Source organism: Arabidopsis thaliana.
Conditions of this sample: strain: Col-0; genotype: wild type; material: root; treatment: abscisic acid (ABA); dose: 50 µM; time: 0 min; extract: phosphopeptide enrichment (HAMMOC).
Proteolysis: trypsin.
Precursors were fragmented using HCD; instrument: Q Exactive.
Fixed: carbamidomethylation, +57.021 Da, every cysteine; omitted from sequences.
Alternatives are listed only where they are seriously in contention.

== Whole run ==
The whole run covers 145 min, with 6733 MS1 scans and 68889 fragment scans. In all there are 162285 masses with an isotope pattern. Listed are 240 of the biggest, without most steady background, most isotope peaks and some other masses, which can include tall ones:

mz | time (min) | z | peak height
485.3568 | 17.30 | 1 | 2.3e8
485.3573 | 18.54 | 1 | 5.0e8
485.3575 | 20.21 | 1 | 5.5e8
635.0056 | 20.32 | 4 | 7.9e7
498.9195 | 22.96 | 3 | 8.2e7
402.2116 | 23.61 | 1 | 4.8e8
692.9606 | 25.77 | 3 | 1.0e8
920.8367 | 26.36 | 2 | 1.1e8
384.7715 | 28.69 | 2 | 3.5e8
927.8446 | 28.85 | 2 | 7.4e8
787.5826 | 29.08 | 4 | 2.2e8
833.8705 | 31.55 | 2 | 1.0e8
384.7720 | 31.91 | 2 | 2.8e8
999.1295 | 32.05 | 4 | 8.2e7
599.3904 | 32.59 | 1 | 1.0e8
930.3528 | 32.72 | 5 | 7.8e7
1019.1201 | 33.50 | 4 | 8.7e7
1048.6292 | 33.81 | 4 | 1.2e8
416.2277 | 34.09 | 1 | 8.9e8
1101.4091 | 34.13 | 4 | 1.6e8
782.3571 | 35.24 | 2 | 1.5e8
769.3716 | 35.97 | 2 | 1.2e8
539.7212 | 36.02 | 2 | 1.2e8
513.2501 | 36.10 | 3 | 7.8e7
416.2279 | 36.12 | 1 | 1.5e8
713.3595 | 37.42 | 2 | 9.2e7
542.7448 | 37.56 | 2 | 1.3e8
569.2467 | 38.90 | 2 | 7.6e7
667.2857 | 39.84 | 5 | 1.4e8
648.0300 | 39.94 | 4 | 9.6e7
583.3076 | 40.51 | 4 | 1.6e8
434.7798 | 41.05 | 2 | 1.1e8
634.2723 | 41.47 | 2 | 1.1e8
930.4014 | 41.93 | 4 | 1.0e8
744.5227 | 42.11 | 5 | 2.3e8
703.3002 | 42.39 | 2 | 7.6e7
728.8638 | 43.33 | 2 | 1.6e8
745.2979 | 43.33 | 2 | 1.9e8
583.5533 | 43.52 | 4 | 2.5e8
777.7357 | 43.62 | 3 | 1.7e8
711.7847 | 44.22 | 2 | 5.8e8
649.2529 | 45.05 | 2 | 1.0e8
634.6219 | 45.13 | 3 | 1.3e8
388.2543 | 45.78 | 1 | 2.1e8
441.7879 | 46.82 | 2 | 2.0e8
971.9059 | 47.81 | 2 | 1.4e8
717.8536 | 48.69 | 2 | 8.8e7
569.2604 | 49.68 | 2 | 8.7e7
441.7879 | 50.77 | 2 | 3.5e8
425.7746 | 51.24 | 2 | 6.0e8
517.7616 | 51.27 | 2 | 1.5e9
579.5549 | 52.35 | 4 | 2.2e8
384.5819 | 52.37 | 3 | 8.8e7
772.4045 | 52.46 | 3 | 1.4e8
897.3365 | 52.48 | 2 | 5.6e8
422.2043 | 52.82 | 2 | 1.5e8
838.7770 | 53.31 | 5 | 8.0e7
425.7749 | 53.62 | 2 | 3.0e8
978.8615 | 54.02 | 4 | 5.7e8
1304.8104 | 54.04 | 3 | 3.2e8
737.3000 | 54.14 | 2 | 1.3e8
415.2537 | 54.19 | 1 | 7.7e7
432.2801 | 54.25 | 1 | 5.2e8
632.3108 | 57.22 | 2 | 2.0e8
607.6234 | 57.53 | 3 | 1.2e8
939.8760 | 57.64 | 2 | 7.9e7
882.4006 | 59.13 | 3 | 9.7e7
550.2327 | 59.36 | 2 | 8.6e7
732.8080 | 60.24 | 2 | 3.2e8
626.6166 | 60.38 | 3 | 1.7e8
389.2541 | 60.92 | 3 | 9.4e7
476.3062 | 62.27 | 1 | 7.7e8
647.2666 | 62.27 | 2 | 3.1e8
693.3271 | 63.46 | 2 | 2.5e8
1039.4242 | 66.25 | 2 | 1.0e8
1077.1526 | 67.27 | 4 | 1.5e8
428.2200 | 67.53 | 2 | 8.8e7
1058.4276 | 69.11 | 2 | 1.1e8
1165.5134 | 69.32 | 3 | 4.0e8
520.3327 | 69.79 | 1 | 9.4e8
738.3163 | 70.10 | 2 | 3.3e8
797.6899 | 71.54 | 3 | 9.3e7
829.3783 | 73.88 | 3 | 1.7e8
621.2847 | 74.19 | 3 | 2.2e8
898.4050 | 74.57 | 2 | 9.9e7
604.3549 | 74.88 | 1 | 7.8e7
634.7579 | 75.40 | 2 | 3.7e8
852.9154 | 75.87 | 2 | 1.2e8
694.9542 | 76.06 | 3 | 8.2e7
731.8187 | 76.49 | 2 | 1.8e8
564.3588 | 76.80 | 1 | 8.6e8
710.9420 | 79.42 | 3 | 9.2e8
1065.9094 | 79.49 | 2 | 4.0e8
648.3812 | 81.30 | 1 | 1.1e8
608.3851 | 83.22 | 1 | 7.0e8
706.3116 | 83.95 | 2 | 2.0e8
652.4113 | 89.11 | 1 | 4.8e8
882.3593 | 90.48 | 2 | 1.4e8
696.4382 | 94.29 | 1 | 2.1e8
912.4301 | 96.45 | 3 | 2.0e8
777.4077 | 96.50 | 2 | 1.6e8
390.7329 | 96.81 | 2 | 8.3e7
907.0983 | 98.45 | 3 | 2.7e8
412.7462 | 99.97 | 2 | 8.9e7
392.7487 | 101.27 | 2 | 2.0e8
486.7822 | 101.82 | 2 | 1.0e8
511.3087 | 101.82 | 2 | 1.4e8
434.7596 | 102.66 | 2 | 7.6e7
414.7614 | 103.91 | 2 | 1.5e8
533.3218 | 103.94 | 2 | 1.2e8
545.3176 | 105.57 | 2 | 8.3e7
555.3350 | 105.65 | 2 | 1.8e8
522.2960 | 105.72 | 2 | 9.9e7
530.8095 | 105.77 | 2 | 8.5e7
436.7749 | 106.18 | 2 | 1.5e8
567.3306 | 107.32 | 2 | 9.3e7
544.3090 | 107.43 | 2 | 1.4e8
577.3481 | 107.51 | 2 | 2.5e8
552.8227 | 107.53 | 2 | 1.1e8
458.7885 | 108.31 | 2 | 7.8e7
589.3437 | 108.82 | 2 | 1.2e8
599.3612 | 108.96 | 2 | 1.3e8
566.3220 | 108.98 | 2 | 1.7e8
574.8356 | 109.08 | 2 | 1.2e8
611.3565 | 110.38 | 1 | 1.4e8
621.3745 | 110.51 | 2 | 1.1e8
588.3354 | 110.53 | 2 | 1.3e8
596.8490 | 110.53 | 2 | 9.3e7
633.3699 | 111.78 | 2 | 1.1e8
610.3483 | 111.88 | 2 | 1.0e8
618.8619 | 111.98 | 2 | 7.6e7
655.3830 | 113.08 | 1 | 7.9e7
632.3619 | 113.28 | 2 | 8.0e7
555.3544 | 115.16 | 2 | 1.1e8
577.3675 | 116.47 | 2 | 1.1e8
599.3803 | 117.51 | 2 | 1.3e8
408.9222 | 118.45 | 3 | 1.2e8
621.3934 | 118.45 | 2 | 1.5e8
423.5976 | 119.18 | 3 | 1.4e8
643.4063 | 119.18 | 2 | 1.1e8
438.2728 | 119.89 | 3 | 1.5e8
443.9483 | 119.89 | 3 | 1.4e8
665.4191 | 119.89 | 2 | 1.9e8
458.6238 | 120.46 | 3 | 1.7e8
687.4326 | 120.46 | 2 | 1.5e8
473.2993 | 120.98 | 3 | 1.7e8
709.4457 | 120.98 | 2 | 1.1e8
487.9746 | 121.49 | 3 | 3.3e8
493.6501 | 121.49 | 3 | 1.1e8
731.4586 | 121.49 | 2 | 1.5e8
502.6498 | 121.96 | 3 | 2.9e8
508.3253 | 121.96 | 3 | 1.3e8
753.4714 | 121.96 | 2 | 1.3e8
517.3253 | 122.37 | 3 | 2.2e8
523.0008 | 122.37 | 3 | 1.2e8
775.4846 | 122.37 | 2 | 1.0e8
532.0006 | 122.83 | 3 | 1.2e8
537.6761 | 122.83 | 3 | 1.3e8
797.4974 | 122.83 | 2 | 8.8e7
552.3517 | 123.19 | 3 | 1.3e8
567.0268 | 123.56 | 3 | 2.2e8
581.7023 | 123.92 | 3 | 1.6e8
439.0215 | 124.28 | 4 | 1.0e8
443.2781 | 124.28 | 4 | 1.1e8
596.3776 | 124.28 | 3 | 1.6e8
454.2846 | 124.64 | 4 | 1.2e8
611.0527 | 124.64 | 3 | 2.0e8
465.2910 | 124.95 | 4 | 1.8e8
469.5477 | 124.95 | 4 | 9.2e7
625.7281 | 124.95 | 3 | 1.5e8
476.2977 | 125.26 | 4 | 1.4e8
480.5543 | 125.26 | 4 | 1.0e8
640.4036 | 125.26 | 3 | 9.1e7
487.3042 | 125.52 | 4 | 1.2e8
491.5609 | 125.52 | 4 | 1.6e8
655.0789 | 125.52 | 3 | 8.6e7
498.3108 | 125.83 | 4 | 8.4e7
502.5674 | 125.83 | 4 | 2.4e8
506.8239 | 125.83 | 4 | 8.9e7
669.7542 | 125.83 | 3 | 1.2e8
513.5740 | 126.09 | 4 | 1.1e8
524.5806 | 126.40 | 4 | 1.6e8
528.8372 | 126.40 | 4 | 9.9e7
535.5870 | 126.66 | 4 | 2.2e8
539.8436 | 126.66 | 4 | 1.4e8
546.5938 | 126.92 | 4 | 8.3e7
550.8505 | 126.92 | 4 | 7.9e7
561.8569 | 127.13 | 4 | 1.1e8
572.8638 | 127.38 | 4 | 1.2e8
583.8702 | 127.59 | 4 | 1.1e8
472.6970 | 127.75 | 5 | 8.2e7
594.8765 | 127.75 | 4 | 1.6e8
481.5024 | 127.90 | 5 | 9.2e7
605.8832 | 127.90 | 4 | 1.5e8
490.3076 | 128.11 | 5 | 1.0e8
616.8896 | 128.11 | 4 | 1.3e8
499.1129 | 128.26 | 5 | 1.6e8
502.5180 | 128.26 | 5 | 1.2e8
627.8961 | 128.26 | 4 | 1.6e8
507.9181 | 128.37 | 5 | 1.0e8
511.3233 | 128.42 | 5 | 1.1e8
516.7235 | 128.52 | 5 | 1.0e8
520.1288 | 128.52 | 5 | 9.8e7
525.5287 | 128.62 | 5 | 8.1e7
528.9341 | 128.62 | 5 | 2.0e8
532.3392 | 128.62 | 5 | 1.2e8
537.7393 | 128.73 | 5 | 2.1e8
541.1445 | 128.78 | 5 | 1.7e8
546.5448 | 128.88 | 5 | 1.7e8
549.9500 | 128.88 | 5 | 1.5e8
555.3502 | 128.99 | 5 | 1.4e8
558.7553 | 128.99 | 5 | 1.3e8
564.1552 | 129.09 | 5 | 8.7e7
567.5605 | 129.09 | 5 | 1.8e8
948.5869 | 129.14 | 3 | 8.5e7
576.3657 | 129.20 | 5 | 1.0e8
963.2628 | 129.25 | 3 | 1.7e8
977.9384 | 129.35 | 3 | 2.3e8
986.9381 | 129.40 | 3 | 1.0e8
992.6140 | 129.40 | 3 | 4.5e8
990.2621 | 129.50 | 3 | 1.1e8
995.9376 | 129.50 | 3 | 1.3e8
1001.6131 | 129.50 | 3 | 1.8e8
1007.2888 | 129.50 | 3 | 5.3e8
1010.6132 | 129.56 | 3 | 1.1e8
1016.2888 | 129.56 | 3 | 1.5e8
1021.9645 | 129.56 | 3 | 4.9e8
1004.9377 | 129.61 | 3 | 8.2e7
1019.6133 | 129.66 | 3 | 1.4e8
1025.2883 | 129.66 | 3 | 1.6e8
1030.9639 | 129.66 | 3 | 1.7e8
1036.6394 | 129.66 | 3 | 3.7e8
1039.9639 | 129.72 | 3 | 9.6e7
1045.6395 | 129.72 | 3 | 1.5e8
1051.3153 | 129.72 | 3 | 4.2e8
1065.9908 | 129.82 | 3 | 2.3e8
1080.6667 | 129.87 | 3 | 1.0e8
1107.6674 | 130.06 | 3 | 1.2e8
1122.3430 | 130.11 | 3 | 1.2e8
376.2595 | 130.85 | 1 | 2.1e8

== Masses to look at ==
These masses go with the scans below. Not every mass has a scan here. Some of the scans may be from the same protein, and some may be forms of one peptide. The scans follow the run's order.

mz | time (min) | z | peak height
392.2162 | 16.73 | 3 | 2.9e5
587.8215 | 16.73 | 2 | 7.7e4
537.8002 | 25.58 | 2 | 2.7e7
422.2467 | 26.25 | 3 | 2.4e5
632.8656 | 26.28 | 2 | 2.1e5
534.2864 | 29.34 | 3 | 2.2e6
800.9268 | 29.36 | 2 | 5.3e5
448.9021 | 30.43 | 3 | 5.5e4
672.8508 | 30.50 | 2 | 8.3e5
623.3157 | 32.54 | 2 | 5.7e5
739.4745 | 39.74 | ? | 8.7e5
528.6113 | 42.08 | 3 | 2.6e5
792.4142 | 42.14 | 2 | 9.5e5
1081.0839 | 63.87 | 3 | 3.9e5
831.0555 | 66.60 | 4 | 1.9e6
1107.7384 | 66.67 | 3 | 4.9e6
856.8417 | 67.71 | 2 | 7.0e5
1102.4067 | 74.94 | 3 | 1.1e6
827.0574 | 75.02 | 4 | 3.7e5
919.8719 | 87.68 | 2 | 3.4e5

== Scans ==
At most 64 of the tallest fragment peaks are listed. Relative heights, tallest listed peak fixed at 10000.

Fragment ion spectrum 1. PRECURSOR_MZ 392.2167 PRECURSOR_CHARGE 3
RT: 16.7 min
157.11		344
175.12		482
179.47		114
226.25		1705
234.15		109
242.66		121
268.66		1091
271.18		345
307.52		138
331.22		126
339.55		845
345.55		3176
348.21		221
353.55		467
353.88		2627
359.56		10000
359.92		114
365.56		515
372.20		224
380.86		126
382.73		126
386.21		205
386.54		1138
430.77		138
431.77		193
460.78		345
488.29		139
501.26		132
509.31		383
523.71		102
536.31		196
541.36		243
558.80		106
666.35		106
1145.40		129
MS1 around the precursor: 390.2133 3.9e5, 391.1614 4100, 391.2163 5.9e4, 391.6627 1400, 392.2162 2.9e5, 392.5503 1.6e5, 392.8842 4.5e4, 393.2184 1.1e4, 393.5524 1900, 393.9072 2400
Likeliest peptide: RRPGS(+79.97)PIRR, probability 0.99
From: Serine/arginine-rich splicing factor SR45 (SR45, Q9SEE9)
Identified fragments: 157.11 is b2^2 | 175.12 is y1 | 234.15 is b4^2 | 268.66 is b5-98^2 | 271.18 is y4^2 | 331.22 is y2 | 359.56 is precursor-98^3 | 382.73 is y7-98^2 | 386.21 is precursor-18^3 | 386.54 is precursor-17^3 | 460.78 is y8-98^2 | 536.31 is b5-98 | 541.36 is y4

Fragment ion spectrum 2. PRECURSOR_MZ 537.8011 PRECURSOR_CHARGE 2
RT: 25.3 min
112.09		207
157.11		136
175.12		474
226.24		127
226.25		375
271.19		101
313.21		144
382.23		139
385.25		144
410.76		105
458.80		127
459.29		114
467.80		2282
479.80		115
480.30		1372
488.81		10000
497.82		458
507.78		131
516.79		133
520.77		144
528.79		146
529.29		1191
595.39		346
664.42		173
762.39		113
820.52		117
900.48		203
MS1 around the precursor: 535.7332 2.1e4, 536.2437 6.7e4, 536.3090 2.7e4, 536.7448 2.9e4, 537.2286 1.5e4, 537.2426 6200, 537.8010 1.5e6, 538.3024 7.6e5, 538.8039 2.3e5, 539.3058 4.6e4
Likeliest peptide: RRS(+79.97)PLPLR, probability 0.99
From: Serine/arginine-rich splicing factor SR45 (SR45, Q9SEE9)
Identified fragments: 112.09 is imm(R-17) | 157.11 is y1-18 | 175.12 is y1 | 313.21 is b2 | 382.23 is b3-98 | 385.25 is y3 | 410.76 is y7-98^2 | 488.81 is precursor-98^2 | 528.79 is precursor-18^2 | 529.29 is precursor-17^2 | 595.39 is y5 | 664.42 is y6-98 | 762.39 is y6 | 820.52 is y7-98 | 900.48 is b7

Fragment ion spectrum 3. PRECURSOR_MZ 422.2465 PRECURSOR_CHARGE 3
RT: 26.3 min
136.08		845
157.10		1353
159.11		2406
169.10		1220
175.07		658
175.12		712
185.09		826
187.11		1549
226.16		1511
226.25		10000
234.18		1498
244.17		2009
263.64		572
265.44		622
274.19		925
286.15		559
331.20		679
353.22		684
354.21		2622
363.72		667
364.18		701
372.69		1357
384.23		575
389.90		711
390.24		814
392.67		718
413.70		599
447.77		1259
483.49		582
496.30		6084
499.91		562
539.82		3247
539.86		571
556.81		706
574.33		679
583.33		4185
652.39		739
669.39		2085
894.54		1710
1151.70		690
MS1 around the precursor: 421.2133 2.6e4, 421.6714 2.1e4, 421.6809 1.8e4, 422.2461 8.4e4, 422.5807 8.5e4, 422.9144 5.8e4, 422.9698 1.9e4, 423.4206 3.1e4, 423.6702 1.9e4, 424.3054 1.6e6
Likeliest peptide: VSSPPKPVSAAPK, probability 0.99
From: Serine/arginine-rich splicing factor SR45 (SR45, Q9SEE9)
Identified fragments: 157.10 is int. SP-28 | 159.11 is a2 | 169.10 is b2-18 | 175.07 is int. SS | 185.09 is int. SP | 187.11 is b2 | 226.16 is y2-18 | 244.17 is y2 | 331.20 is y10^3 | 390.24 is y8-18^2 | 447.77 is y9^2 | 496.30 is y10^2 | 539.82 is y11^2 | 574.33 is y12-18^2 | 583.33 is y12^2 | 669.39 is y7 | 894.54 is y9

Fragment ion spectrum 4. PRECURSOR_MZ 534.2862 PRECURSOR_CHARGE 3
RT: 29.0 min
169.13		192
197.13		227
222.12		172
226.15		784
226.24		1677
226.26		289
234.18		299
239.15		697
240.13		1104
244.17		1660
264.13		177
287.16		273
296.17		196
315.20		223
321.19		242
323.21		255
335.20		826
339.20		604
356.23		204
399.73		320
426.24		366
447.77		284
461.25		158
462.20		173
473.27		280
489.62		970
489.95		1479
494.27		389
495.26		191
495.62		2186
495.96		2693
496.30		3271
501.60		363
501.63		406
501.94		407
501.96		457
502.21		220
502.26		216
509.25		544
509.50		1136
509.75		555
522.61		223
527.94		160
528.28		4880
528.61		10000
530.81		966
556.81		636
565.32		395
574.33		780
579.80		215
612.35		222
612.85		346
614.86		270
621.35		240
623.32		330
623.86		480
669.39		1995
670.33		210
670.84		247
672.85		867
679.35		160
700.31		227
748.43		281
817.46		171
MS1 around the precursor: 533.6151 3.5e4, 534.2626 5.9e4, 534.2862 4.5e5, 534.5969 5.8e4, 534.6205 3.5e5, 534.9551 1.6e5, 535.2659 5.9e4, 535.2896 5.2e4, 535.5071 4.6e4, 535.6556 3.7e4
Relative to scan 3, this peptide measures about 336.12 Da heavier. Recurring here: scan 3's y2, y7, y9^2 and y10^2.
Likeliest peptide: QKVSS(+79.97)PPKPVSAAPK, probability 0.99
From: Serine/arginine-rich splicing factor SR45 (SR45, Q9SEE9)
Identified fragments: 169.13 is int. PV-28 | 197.13 is int. PV | 226.15 is y2-18 | 239.15 is b2-18 | 240.13 is b2-17 | 244.17 is y2 | 315.20 is y3 | 323.21 is int. PPK | 335.20 is y7^2 | 339.20 is b3-17 | 356.23 is b3 | 426.24 is b4-17 | 447.77 is y9^2 | 473.27 is y5 | 496.30 is y10^2 | 501.63 is precursor-98^3 | 501.96 is precursor-98^3 iso1 | 528.28 is precursor-18^3 | 528.61 is precursor-17^3 | 530.81 is y11-98^2 | 574.33 is y12-98^2 | 579.80 is y11^2 | 623.32 is y12^2 | 623.86 is y13-98^2 | 669.39 is y7 | 670.84 is b13-17^2 | 672.85 is y13^2 | 679.35 is b13^2

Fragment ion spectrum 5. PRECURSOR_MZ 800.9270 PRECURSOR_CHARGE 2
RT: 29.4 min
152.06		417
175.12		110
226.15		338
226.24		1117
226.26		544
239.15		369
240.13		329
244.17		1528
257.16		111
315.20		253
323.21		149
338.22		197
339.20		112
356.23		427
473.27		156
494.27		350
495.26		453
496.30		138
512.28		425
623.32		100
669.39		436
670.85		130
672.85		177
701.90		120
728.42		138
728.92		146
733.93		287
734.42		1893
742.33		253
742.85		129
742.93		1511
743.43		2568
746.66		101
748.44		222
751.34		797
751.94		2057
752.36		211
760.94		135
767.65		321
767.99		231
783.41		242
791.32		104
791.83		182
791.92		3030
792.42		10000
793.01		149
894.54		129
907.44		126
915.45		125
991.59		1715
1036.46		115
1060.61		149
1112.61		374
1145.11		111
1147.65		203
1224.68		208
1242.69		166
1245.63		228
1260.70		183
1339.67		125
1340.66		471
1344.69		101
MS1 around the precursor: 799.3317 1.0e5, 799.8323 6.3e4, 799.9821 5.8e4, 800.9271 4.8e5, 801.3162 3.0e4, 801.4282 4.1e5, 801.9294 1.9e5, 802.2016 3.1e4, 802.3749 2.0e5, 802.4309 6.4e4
The same neutral mass as scan 4, at another charge and at about the same time. Recurring here: scan 4's b3, y2, y3, y5, y7, y10^2, y12^2 and y13^2.
Likeliest peptide: QKVSS(+79.97)PPKPVSAAPK, probability 0.85 / QKVS(+79.97)SPPKPVSAAPK, probability 0.15
The site of the modification is ambiguous.
From: Serine/arginine-rich splicing factor SR45 (SR45, Q9SEE9)
Identified fragments (top candidate): 226.15 is y2-18 | 239.15 is b2-18 | 240.13 is b2-17 | 244.17 is y2 | 257.16 is b2 | 315.20 is y3 | 323.21 is int. PPK | 338.22 is b3-18 | 339.20 is b3-17 | 356.23 is b3 | 473.27 is y5 | 496.30 is y10^2 | 512.28 is b5-98 | 623.32 is y12^2 | 669.39 is y7 | 672.85 is y13^2 | 751.94 is precursor-98^2 | 791.92 is precursor-18^2 | 792.42 is precursor-17^2 | 894.54 is y9 | 991.59 is y10 | 1060.61 is y11-98 | 1147.65 is y12-98 | 1245.63 is y12 | 1339.67 is b13-18 | 1340.66 is b13-17 | 1344.69 is y13

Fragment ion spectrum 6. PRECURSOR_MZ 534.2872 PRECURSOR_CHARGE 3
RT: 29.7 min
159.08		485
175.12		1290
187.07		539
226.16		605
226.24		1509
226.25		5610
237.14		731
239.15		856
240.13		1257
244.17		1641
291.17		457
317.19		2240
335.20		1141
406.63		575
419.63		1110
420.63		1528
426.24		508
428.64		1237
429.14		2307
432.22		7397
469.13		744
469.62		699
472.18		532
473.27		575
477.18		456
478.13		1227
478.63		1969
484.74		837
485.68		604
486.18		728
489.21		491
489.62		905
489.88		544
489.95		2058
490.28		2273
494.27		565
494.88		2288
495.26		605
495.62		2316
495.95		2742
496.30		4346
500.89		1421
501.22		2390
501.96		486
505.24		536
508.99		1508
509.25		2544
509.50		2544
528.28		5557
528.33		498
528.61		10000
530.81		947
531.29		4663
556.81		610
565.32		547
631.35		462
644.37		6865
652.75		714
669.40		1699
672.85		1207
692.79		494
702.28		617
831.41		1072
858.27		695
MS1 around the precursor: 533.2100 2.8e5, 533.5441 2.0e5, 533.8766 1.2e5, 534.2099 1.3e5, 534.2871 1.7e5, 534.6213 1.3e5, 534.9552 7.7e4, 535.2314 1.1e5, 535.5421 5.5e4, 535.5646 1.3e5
Same neutral mass as scan 5, in a different charge state and at about the same time. The peaks in common include that scan's y2, y5, y7, y10^2 and y13^2.
Likeliest peptide: QKVSS(+79.97)PPKPVSAAPK, probability 0.90
From: Serine/arginine-rich splicing factor SR45 (SR45, Q9SEE9)
Identified fragments: 226.16 is y2-18 | 239.15 is b2-18 | 240.13 is b2-17 | 244.17 is y2 | 335.20 is y7^2 | 426.24 is b4-17 | 473.27 is y5 | 496.30 is y10^2 | 528.28 is precursor-18^3 | 528.61 is precursor-17^3 | 530.81 is y11-98^2 | 669.40 is y7 | 672.85 is y13^2

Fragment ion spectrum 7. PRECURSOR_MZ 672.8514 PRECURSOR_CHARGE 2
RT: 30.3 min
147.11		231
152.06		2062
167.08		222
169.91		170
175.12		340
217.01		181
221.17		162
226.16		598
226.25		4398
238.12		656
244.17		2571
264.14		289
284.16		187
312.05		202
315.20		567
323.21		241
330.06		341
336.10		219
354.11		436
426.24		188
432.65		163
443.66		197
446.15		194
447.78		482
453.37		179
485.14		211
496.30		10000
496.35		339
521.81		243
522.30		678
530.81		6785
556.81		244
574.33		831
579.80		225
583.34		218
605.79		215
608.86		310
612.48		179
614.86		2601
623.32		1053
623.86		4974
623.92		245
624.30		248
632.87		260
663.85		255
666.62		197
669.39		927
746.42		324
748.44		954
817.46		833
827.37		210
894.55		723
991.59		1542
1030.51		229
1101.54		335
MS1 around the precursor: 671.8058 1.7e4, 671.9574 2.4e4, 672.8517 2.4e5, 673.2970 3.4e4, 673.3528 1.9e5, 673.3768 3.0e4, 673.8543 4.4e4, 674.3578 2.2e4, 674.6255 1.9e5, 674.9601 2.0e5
Against scan 3, this peptide measures about 79.97 Da heavier. The peaks in common include that scan's y2, y7, y9, y9^2 and y10^2. Shifted by that mass, divided by the ion's charge: that scan's y11^2 to 579.80, y12^2 to 623.32.
Likeliest peptide: VSS(+79.97)PPKPVSAAPK, probability 0.99
From: Serine/arginine-rich splicing factor SR45 (SR45, Q9SEE9)
Identified fragments: 147.11 is y1 | 226.16 is y2-18 | 244.17 is y2 | 284.16 is int. PVS | 315.20 is y3 | 323.21 is int. PPK | 336.10 is b3-18 | 354.11 is b3 | 447.78 is y9^2 | 496.30 is y10^2 | 530.81 is y11-98^2 | 574.33 is y12-98^2 | 579.80 is y11^2 | 623.32 is y12^2 | 623.86 is precursor-98^2 | 663.85 is precursor-18^2 | 669.39 is y7 | 894.55 is y9 | 991.59 is y10 | 1030.51 is b10 | 1101.54 is b11

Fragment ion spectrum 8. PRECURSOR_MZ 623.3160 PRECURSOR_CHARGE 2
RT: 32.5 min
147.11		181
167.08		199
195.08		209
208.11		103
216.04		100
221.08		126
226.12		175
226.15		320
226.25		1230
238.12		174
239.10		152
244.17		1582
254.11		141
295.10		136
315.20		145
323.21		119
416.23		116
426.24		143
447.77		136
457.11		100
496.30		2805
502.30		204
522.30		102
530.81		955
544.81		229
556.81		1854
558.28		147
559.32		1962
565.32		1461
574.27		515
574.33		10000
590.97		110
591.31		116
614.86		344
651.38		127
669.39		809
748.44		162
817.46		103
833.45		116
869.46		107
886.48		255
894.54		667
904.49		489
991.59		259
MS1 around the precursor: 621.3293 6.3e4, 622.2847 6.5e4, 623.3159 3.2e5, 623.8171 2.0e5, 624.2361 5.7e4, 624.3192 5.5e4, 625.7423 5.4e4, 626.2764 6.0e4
Compared with scan 7, this peptide measures about 99.07 Da lighter. Recurring here: scan 7's y1, y2, y3, y7, y9, y9^2, y10 and y10^2.
Likeliest peptide: SS(+79.97)PPKPVSAAPK, probability 0.95
From: Serine/arginine-rich splicing factor SR45 (SR45, Q9SEE9)
Identified fragments: 147.11 is y1 | 226.15 is y2-18 | 244.17 is y2 | 254.11 is b3-98 | 315.20 is y3 | 323.21 is int. PPK | 426.24 is int. PVSAA | 447.77 is y9^2 | 496.30 is y10^2 | 530.81 is y11-98^2 | 574.33 is precursor-98^2 | 651.38 is y7-18 | 669.39 is y7 | 833.45 is b9-98 | 894.54 is y9 | 904.49 is b10-98 | 991.59 is y10

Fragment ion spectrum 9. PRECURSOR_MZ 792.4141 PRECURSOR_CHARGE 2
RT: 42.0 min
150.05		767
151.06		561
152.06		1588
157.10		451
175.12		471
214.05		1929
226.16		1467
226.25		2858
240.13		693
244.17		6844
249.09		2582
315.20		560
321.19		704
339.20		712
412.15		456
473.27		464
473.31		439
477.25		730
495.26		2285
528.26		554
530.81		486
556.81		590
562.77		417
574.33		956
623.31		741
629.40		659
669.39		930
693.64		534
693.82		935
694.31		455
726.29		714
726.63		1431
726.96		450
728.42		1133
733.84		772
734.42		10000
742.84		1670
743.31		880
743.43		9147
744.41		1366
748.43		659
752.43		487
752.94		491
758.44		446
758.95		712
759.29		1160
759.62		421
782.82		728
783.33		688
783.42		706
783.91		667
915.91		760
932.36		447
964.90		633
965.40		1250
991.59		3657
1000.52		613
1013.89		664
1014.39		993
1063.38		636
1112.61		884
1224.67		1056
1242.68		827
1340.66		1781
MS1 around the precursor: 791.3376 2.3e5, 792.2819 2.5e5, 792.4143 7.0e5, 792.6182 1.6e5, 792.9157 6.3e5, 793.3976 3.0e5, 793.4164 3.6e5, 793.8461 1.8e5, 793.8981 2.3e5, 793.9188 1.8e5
Relative to scan 4, this peptide measures about 17.02 Da lighter. The peaks in common include that scan's y2, y3, y5, y7 and y12^2. Shifted by that mass: that scan's b3 to 339.20.
Likeliest peptide: (-17.03)-QKVSS(+79.97)PPKPVSAAPK, probability 0.95
From: Serine/arginine-rich splicing factor SR45 (SR45, Q9SEE9)
Identified fragments: 226.16 is y2-18 | 240.13 is b2 | 244.17 is y2 | 315.20 is y3 | 321.19 is b3-18 | 339.20 is b3 | 473.27 is y5 | 495.26 is b5-98 | 530.81 is y11-98^2 | 574.33 is y12-98^2 | 623.31 is y12^2 | 669.39 is y7 | 743.43 is precursor-98^2 | 991.59 is y10 | 1242.68 is b13-98 | 1340.66 is b13

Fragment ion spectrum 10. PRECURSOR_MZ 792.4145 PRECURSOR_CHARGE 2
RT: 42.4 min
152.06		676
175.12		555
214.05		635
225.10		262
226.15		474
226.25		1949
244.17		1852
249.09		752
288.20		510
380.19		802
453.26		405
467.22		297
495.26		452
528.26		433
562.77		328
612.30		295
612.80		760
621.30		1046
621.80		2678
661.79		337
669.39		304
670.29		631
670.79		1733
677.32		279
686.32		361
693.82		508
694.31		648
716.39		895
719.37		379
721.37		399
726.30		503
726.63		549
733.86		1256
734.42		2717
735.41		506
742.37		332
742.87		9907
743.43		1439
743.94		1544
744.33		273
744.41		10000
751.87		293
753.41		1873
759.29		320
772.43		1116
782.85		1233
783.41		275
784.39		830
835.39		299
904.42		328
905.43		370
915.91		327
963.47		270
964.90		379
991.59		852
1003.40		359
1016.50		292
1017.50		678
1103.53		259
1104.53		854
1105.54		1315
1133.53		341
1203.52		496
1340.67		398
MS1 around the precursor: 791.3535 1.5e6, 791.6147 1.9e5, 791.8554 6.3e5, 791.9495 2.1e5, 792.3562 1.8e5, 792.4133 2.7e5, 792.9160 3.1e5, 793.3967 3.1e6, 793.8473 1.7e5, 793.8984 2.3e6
Likeliest peptide: (-17.03)-QKVSS(+79.97)PPKPVSAAPK, probability 0.50 / (-17.03)-QKVS(+79.97)SPPKPVSAAPK, probability 0.40
The site of the modification is ambiguous.
From: Serine/arginine-rich splicing factor SR45 (SR45, Q9SEE9)
Identified fragments (top candidate): 226.15 is y2-18 | 244.17 is y2 | 495.26 is b5-98 | 669.39 is y7 | 743.43 is precursor-98^2 | 743.94 is precursor-98^2 iso1 | 783.41 is precursor-18^2 | 991.59 is y10 | 1340.67 is b13

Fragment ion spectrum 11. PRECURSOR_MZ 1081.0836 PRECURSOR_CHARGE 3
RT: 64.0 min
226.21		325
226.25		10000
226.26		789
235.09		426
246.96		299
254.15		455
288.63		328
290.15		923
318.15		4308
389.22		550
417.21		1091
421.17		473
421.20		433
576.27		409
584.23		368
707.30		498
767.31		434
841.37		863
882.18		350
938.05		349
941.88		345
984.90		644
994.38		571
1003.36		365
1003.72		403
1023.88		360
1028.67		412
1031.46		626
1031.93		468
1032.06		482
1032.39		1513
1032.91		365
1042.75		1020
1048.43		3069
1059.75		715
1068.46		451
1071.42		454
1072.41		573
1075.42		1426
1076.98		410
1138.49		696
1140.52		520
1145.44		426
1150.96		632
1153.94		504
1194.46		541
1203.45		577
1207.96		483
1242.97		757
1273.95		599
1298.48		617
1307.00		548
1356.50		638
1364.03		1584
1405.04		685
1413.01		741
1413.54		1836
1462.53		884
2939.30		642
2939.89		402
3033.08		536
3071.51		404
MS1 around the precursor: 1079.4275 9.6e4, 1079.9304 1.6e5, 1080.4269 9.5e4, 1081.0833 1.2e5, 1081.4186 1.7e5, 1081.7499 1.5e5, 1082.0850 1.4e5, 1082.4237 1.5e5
Likeliest peptide: M(+15.99)GLVNES(+79.97)DSEDSSEHDKDVDDEKYWSE, probability 0.80 / M(+15.99)GLVNESDS(+79.97)EDSSEHDKDVDDEKYWSE, probability 0.05
The site of the modification is ambiguous.
From: hypothetical protein (AT9943_LOCUS15222, A0A7G2EZJ7)
Identified fragments (top candidate): 235.09 is y2 | 254.15 is b3-64 | 290.15 is a3 | 318.15 is b3 | 389.22 is a4 | 417.21 is b4 | 421.17 is y3 | 421.20 is int. EKY | 584.23 is y4 | 707.30 is y11^2 | 841.37 is y6 | 984.90 is y16^2 | 1032.06 is y26^3 | 1032.39 is y26^3 iso1 | 1048.43 is precursor-98^3 | 1071.42 is y8 | 1207.96 is y20^2 | 1307.00 is y22-98^2 | 1364.03 is y23-98^2 | 1413.01 is y23^2 | 1413.54 is y24-98^2 | 1462.53 is y24^2

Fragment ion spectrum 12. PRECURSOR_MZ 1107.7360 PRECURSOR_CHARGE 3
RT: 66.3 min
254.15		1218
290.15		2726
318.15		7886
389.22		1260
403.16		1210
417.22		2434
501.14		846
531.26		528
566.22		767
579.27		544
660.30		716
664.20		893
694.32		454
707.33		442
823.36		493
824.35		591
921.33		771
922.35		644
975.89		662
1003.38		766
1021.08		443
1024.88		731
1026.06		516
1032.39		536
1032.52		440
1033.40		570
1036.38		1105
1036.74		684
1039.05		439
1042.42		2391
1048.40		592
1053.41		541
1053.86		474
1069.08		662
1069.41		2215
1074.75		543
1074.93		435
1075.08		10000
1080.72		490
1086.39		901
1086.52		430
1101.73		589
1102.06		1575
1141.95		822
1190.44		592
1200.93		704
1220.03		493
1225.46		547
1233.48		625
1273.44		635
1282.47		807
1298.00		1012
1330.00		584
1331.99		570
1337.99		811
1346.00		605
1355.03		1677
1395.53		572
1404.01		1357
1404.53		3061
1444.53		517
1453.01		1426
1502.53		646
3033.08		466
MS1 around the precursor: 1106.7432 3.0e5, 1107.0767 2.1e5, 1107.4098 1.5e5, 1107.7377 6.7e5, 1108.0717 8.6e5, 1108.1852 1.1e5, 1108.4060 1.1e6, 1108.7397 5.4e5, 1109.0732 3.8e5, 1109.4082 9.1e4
Likeliest peptide: M(+15.99)GLVNES(+79.97)DSEDSSEHDKDVDDEKYWS(+79.97)E, probability 0.90 / M(+15.99)GLVNESDS(+79.97)EDSSEHDKDVDDEKYWS(+79.97)E, probability 0.05
The site of the modification is ambiguous.
From: hypothetical protein (AT9943_LOCUS15222, A0A7G2EZJ7)
Identified fragments (top candidate): 254.15 is b3-64 | 290.15 is a3 | 318.15 is b3 | 389.22 is a4 | 403.16 is y3-98 | 417.22 is b4 | 501.14 is y3 | 531.26 is b5 | 566.22 is y4-98 | 660.30 is b6 | 664.20 is y4 | 694.32 is y5-98 | 823.36 is y6-98 | 824.35 is y13-98^2 | 921.33 is y6 | 975.89 is y16-98^2 | 1024.88 is y16^2 | 1033.40 is y17-98^2 | 1036.38 is y7 | 1053.41 is y8-98 | 1075.08 is precursor-98^3 | 1101.73 is precursor-18^3 | 1102.06 is precursor-17^3 | 1190.44 is y19^2 | 1200.93 is b21^2 | 1273.44 is b11 | 1282.47 is y21-98^2 | 1404.01 is y23-98^2 | 1453.01 is y23^2 | 1502.53 is y24^2

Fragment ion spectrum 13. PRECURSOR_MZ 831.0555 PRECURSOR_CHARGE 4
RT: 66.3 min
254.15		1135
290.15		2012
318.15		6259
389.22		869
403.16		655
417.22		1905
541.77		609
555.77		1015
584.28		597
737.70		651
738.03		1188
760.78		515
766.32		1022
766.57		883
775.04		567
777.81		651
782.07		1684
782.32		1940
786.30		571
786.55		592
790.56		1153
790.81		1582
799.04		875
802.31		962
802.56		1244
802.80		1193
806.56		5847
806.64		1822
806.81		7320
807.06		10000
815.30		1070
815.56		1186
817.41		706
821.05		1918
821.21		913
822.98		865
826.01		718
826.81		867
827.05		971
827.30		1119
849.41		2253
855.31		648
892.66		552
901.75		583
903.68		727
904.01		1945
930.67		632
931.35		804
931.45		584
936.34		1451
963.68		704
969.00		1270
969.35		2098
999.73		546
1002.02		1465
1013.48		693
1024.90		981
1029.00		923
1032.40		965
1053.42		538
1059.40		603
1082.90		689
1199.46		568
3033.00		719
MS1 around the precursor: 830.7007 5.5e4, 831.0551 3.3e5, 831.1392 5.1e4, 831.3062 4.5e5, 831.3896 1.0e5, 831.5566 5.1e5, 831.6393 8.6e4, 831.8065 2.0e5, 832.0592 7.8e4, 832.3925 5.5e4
Likeliest peptide: M(+15.99)GLVNES(+79.97)DSEDSSEHDKDVDDEKYWS(+79.97)E, probability 0.20 / M(+15.99)GLVNES(+79.97)DSEDS(+79.97)SEHDKDVDDEKYWSE, probability 0.10 / M(+15.99)GLVNES(+79.97)DSEDSS(+79.97)EHDKDVDDEKYWSE, probability 0.10 / M(+15.99)GLVNESDS(+79.97)EDSSEHDKDVDDEKYWS(+79.97)E, probability 0.05 / none of these, probability 0.55
The site of the modification is ambiguous.
From: hypothetical protein (AT9943_LOCUS15222, A0A7G2EZJ7), if the peptide is right
Identified fragments (top candidate): 254.15 is b3-64 | 290.15 is a3 | 318.15 is b3 | 389.22 is a4 | 403.16 is y3-98 | 417.22 is b4 | 806.56 is precursor-98^4 | 806.81 is precursor-98^4 iso1 | 807.06 is precursor-98^4 iso2 | 827.30 is b7 | 969.00 is y23^3 | 1002.02 is y24^3 | 1024.90 is y16^2 | 1053.42 is y8-98

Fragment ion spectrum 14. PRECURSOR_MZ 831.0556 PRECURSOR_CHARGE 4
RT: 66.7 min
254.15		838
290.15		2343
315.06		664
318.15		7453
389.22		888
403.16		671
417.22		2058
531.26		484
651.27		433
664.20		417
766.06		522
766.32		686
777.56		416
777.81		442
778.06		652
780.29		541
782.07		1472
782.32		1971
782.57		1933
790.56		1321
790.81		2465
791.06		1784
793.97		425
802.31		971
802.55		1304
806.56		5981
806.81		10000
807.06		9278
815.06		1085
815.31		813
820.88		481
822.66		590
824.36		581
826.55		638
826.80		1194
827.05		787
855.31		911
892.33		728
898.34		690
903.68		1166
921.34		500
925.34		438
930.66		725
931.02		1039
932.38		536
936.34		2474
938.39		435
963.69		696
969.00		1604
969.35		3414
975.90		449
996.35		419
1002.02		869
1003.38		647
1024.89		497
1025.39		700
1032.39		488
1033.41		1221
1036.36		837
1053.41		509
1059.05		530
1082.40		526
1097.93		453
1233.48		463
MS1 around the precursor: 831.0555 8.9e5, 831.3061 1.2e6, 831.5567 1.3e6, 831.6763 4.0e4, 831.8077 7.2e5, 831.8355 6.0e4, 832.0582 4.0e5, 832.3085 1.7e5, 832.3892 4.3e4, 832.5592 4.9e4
The same neutral mass as scan 12, in a different charge state and at about the same time. Recurring here: scan 12's b3, b4, b5, y4, y6, y7 and y16^2.
Likeliest peptide: M(+15.99)GLVNES(+79.97)DSEDSSEHDKDVDDEKYWS(+79.97)E, probability 0.65 / M(+15.99)GLVNESDS(+79.97)EDSSEHDKDVDDEKYWS(+79.97)E, probability 0.35
The site of the modification is ambiguous.
From: hypothetical protein (AT9943_LOCUS15222, A0A7G2EZJ7)
Identified fragments (top candidate): 254.15 is b3-64 | 290.15 is a3 | 315.06 is y2 | 318.15 is b3 | 389.22 is a4 | 403.16 is y3-98 | 417.22 is b4 | 531.26 is b5 | 664.20 is y4 | 793.97 is y19^3 | 806.56 is precursor-98^4 | 806.81 is precursor-98^4 iso1 | 807.06 is precursor-98^4 iso2 | 815.06 is precursor-64^4 | 815.31 is precursor-64^4 iso1 | 824.36 is y13-98^2 | 826.55 is precursor-18^4 | 826.80 is precursor-17^4 | 827.05 is precursor-17^4 iso1 | 921.34 is y6 | 932.38 is y15-98^2 | 938.39 is y7-98 | 969.00 is y23^3 | 975.90 is y16-98^2 | 1002.02 is y24^3 | 1024.89 is y16^2 | 1025.39 is y16^2 iso1 | 1033.41 is y17-98^2 | 1036.36 is y7 | 1053.41 is y8-98 | 1082.40 is y17^2 | 1097.93 is y18-98^2

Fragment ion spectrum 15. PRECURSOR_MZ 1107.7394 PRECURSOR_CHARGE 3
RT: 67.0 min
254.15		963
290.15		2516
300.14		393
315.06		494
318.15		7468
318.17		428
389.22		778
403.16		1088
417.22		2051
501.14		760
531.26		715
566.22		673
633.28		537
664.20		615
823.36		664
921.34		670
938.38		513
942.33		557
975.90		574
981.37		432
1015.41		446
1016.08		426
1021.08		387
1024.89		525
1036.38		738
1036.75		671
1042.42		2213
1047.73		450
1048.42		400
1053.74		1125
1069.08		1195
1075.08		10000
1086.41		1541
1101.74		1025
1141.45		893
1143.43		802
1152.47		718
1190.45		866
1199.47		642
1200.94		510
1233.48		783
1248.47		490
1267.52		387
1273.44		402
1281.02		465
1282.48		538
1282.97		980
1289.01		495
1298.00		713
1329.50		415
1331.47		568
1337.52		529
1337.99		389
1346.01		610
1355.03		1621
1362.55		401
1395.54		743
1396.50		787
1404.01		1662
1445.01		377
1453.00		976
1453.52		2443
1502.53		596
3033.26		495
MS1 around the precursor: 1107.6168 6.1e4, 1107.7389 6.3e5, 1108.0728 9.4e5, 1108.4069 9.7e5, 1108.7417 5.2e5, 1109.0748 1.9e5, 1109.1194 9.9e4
Same precursor as scan 12. Recurring here: that scan's b21^2, y3, y4, y6, y16^2, y19^2, y23^2 and y24^2.
Likeliest peptide: M(+15.99)GLVNES(+79.97)DSEDSSEHDKDVDDEKYWS(+79.97)E, probability 0.99
From: hypothetical protein (AT9943_LOCUS15222, A0A7G2EZJ7)
Identified fragments: 254.15 is b3-64 | 290.15 is a3 | 300.14 is b3-18 | 315.06 is y2 | 318.15 is b3 | 389.22 is a4 | 403.16 is y3-98 | 417.22 is b4 | 501.14 is y3 | 531.26 is b5 | 566.22 is y4-98 | 664.20 is y4 | 823.36 is y6-98 | 921.34 is y6 | 942.33 is b8 | 975.90 is y16-98^2 | 981.37 is y15^2 | 1024.89 is y16^2 | 1075.08 is precursor-98^3 | 1086.41 is precursor-64^3 | 1101.74 is precursor-18^3 | 1141.45 is y19-98^2 | 1143.43 is b20^2 | 1190.45 is y19^2 | 1200.94 is b21^2 | 1267.52 is y10-98 | 1282.48 is y21-98^2 | 1282.97 is y21-98^2 iso1 | 1329.50 is b23^2 | 1331.47 is y21^2 | 1404.01 is y23-98^2 | 1453.00 is y23^2 | 1502.53 is y24^2

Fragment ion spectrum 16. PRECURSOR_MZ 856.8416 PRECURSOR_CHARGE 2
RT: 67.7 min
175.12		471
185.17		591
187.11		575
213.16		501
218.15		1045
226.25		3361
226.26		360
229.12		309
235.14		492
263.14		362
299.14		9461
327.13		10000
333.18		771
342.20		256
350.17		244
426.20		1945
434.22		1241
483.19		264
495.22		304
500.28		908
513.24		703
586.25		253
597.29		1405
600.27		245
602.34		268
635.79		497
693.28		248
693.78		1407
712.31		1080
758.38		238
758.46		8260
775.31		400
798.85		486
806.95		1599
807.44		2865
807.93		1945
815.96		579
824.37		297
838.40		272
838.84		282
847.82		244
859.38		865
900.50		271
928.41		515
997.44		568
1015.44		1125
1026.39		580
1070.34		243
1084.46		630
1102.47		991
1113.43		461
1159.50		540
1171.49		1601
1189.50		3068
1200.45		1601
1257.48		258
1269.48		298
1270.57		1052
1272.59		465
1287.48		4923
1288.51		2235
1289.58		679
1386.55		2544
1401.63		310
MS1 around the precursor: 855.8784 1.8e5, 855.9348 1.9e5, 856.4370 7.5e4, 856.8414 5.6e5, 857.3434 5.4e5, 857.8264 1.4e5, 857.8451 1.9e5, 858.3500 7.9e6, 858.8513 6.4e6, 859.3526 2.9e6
Likeliest peptide: YYVSSSS(+79.97)FDYTDAK, probability 0.95 / YYVSSS(+79.97)SFDYTDAK, probability 0.05
The site of the modification is ambiguous.
From: DNL-type domain-containing protein (C24_LOCUS23336, A0A5S9Y7K2)
Identified fragments (top candidate): 187.11 is int. VS | 218.15 is y2 | 235.14 is int. YV-28 | 263.14 is int. YV | 299.14 is a2 | 327.13 is b2 | 333.18 is y3 | 350.17 is int. YVS | 426.20 is b3 | 434.22 is y4 | 495.22 is b4-18 | 513.24 is b4 | 597.29 is y5 | 600.27 is b5 | 693.78 is y12^2 | 712.31 is y6 | 775.31 is y13^2 | 859.38 is y7 | 928.41 is y8-98 | 1015.44 is y9-98 | 1102.47 is y10-98 | 1189.50 is y11-98 | 1200.45 is y10 | 1269.48 is y11-18 | 1287.48 is y11 | 1386.55 is y12

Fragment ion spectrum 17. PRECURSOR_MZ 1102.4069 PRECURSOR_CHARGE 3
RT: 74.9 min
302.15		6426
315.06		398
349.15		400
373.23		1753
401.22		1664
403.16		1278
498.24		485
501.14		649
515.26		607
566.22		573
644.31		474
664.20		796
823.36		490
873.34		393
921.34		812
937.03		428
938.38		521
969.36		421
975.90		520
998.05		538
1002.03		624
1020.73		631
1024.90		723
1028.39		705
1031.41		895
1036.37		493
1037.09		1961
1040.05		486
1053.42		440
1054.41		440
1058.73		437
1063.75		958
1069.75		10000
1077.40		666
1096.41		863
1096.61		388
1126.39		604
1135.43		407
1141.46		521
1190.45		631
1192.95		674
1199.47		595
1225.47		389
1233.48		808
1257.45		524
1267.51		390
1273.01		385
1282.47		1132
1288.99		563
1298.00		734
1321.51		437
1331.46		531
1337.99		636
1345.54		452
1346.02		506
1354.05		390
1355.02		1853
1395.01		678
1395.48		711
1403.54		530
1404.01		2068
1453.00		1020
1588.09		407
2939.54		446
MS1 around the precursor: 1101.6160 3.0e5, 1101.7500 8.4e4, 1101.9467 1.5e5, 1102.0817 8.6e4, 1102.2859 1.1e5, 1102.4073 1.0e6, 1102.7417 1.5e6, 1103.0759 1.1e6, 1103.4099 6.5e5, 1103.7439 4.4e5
Compared with scan 12, this peptide measures about 15.99 Da lighter. Shared peaks include that scan's y3, y4, y6, y7, y16^2, y19^2 and y23^2. Shifted by that mass: scan 12's b3 to 302.15, b4 to 401.22, b5 to 515.26, b6 to 644.31, b11 to 1257.45.
Likeliest peptide: MGLVNES(+79.97)DSEDSSEHDKDVDDEKYWS(+79.97)E, probability 0.98
From: hypothetical protein (AT9943_LOCUS15222, A0A7G2EZJ7)
Identified fragments: 302.15 is b3 | 315.06 is y2 | 373.23 is a4 | 401.22 is b4 | 403.16 is y3-98 | 498.24 is b5-17 | 501.14 is y3 | 515.26 is b5 | 566.22 is y4-98 | 644.31 is b6 | 664.20 is y4 | 823.36 is y6-98 | 873.34 is y13^2 | 921.34 is y6 | 938.38 is y7-98 | 975.90 is y16-98^2 | 1002.03 is y24^3 | 1024.90 is y16^2 | 1028.39 is b18^2 | 1036.37 is y7 | 1053.42 is y8-98 | 1054.41 is y8-98 iso1 | 1058.73 is y26^3 | 1069.75 is precursor-98^3 | 1096.41 is precursor-18^3 | 1135.43 is b20^2 | 1141.46 is y19-98^2 | 1190.45 is y19^2 | 1192.95 is b21^2 | 1257.45 is b11 | 1267.51 is y10-98 | 1282.47 is y21-98^2 | 1321.51 is b23^2 | 1331.46 is y21^2 | 1354.05 is b24-98^2 | 1404.01 is y23-98^2 | 1453.00 is y23^2

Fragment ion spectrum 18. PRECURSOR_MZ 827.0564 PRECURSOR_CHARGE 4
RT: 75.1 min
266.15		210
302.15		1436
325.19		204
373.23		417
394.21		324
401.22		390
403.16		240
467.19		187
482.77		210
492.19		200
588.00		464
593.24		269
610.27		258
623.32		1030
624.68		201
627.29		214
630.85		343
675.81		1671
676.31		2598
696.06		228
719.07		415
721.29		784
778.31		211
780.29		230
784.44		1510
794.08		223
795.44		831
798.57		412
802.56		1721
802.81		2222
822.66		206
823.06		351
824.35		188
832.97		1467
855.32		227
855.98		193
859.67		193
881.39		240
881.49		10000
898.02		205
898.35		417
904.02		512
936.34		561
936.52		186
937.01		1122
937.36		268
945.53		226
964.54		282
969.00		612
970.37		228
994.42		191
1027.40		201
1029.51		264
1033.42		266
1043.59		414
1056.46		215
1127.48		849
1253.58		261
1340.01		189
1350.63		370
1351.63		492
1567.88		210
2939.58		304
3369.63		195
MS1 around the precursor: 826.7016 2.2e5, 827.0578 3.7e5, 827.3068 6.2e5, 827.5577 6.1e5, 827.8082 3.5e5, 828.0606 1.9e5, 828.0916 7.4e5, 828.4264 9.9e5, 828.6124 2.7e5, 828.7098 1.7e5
Likeliest peptide: MGLVNES(+79.97)DSEDSSEHDKDVDDEKYWS(+79.97)E, probability 0.25 / MGLVNESDS(+79.97)EDSSEHDKDVDDEKYWS(+79.97)E, probability 0.20 / MGLVNESDSEDS(+79.97)SEHDKDVDDEKYWS(+79.97)E, probability 0.05 / none of these, probability 0.50
The site of the modification is ambiguous.
From: hypothetical protein (AT9943_LOCUS15222, A0A7G2EZJ7), if the peptide is right
Identified fragments (top candidate): 302.15 is b3 | 373.23 is a4 | 401.22 is b4 | 403.16 is y3-98 | 627.29 is b6-17 | 802.56 is precursor-98^4 | 802.81 is precursor-98^4 iso1 | 824.35 is y13-98^2 | 969.00 is y23^3 | 1033.42 is y17-98^2

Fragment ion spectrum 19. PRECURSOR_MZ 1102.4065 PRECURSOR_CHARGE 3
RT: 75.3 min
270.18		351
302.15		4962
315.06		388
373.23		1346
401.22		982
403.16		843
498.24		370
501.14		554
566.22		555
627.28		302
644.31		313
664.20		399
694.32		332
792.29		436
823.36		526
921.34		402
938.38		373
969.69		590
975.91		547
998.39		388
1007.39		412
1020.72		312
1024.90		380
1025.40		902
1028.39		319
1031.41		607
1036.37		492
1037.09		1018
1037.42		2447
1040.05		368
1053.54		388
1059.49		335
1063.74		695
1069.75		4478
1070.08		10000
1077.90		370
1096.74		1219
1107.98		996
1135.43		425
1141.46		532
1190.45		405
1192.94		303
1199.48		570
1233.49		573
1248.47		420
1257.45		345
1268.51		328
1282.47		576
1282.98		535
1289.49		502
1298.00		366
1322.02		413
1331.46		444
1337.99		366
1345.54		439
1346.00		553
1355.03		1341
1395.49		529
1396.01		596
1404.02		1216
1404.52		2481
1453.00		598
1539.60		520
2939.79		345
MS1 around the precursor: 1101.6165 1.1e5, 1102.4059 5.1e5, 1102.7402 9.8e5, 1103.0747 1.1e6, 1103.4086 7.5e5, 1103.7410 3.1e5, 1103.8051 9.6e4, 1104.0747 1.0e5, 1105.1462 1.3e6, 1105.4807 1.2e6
Same precursor as scan 17 and at about the same time. Recurring here: that scan's y3, y4, y6, y7, y16^2, y19^2, y21^2 and y23^2.
Likeliest peptide: MGLVNES(+79.97)DSEDSSEHDKDVDDEKYWS(+79.97)E, probability 0.98
From: hypothetical protein (AT9943_LOCUS15222, A0A7G2EZJ7)
Identified fragments: 270.18 is int. GLV | 302.15 is b3 | 315.06 is y2 | 373.23 is a4 | 401.22 is b4 | 403.16 is y3-98 | 498.24 is b5-17 | 501.14 is y3 | 566.22 is y4-98 | 627.28 is b6-17 | 644.31 is b6 | 664.20 is y4 | 694.32 is y5-98 | 792.29 is y5 | 823.36 is y6-98 | 921.34 is y6 | 938.38 is y7-98 | 975.91 is y16-98^2 | 1024.90 is y16^2 | 1025.40 is y16^2 iso1 | 1028.39 is b18^2 | 1036.37 is y7 | 1069.75 is precursor-98^3 | 1070.08 is precursor-98^3 iso1 | 1077.90 is b19^2 | 1096.74 is precursor-17^3 | 1135.43 is b20^2 | 1141.46 is y19-98^2 | 1190.45 is y19^2 | 1192.94 is b21^2 | 1248.47 is b22-18^2 | 1257.45 is b11 | 1282.47 is y21-98^2 | 1331.46 is y21^2 | 1404.02 is y23-98^2 | 1404.52 is y23-98^2 iso1 | 1453.00 is y23^2

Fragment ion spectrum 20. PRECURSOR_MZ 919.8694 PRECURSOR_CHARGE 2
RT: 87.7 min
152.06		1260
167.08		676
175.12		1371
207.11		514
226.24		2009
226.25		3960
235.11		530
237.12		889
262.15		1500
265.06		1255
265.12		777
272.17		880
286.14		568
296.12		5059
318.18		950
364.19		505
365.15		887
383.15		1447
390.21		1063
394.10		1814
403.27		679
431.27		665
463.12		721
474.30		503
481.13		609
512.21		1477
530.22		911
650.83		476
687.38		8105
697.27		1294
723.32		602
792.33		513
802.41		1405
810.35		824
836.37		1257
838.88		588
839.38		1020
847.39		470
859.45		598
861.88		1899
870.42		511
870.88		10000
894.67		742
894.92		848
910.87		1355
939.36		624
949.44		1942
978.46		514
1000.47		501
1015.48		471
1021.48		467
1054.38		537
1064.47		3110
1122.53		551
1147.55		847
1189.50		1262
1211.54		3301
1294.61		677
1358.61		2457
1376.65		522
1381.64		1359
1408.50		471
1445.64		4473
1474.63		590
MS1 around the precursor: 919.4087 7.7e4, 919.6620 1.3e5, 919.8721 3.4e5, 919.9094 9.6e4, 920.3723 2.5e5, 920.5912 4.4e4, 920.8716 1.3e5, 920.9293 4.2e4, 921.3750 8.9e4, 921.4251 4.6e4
Likeliest peptide: S(+79.97)PESFFDM(+15.99)DPSLQSR, probability 0.99
From: Decapping 5-like protein (DCP5-L, Q9FH77)
Identified fragments: 167.08 is b2-98 | 175.12 is y1 | 207.11 is int. SF-28 | 235.11 is int. SF | 262.15 is y2 | 265.06 is b2 | 296.12 is b3-98 | 383.15 is b4-98 | 390.21 is y3 | 394.10 is b3 | 463.12 is b4-18 | 481.13 is b4 | 530.22 is b5-98 | 687.38 is y6 | 723.32 is y12^2 | 792.33 is b7-98 | 802.41 is y7 | 836.37 is y14^2 | 870.88 is precursor-98^2 | 910.87 is precursor-18^2 | 939.36 is b8-98 | 949.44 is y8 | 1000.47 is y9-64 | 1054.38 is b9-98 | 1064.47 is y9 | 1147.55 is y10-64 | 1211.54 is y10 | 1294.61 is y11-64 | 1358.61 is y11 | 1381.64 is y12-64 | 1445.64 is y12

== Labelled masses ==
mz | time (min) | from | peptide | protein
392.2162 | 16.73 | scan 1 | RRPGS(+79.97)PIRR | SR45
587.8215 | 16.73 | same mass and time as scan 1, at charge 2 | RRPGS(+79.97)PIRR | SR45
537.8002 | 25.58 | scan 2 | RRS(+79.97)PLPLR | SR45
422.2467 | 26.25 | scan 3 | VSSPPKPVSAAPK | SR45
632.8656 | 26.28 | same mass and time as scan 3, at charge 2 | VSSPPKPVSAAPK | SR45
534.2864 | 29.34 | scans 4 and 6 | QKVSS(+79.97)PPKPVSAAPK | SR45
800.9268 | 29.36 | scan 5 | QKVSS(+79.97)PPKPVSAAPK (site uncertain) | SR45
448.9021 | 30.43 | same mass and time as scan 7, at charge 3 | VSS(+79.97)PPKPVSAAPK | SR45
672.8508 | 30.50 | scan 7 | VSS(+79.97)PPKPVSAAPK | SR45
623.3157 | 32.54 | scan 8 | SS(+79.97)PPKPVSAAPK | SR45
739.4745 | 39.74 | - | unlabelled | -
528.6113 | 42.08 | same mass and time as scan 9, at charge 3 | (-17.03)-QKVSS(+79.97)PPKPVSAAPK | SR45
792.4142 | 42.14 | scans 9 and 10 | (-17.03)-QKVSS(+79.97)PPKPVSAAPK | SR45
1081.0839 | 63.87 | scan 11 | M(+15.99)GLVNES(+79.97)DSEDSSEHDKDVDDEKYWSE (site uncertain) | hypothetical protein (A0A7G2EZJ7)
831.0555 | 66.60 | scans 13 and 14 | M(+15.99)GLVNES(+79.97)DSEDSSEHDKDVDDEKYWS(+79.97)E (site uncertain) | hypothetical protein (A0A7G2EZJ7)
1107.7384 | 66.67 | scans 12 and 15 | M(+15.99)GLVNES(+79.97)DSEDSSEHDKDVDDEKYWS(+79.97)E | hypothetical protein (A0A7G2EZJ7)
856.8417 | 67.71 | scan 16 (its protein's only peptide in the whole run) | YYVSSSS(+79.97)FDYTDAK (site uncertain) | DNL-type domain-containing protein (A0A5S9Y7K2) (rests on one peptide)
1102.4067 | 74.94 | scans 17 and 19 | MGLVNES(+79.97)DSEDSSEHDKDVDDEKYWS(+79.97)E | hypothetical protein (A0A7G2EZJ7)
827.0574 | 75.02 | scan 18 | MGLVNES(+79.97)DSEDSSEHDKDVDDEKYWS(+79.97)E (only a guess) | hypothetical protein (A0A7G2EZJ7), if the peptide is right
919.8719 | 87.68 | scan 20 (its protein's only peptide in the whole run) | S(+79.97)PESFFDM(+15.99)DPSLQSR | DCP5-L (rests on one peptide)

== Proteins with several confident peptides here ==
- Scans 1, 2, 3, 4, 5, 6, 7, 8, 9 and 10: 5 peptides of Serine/arginine-rich splicing factor SR45 (SR45, Q9SEE9). These scans cover residues 179-193, 252-260 and 305-312 of its 414 residues.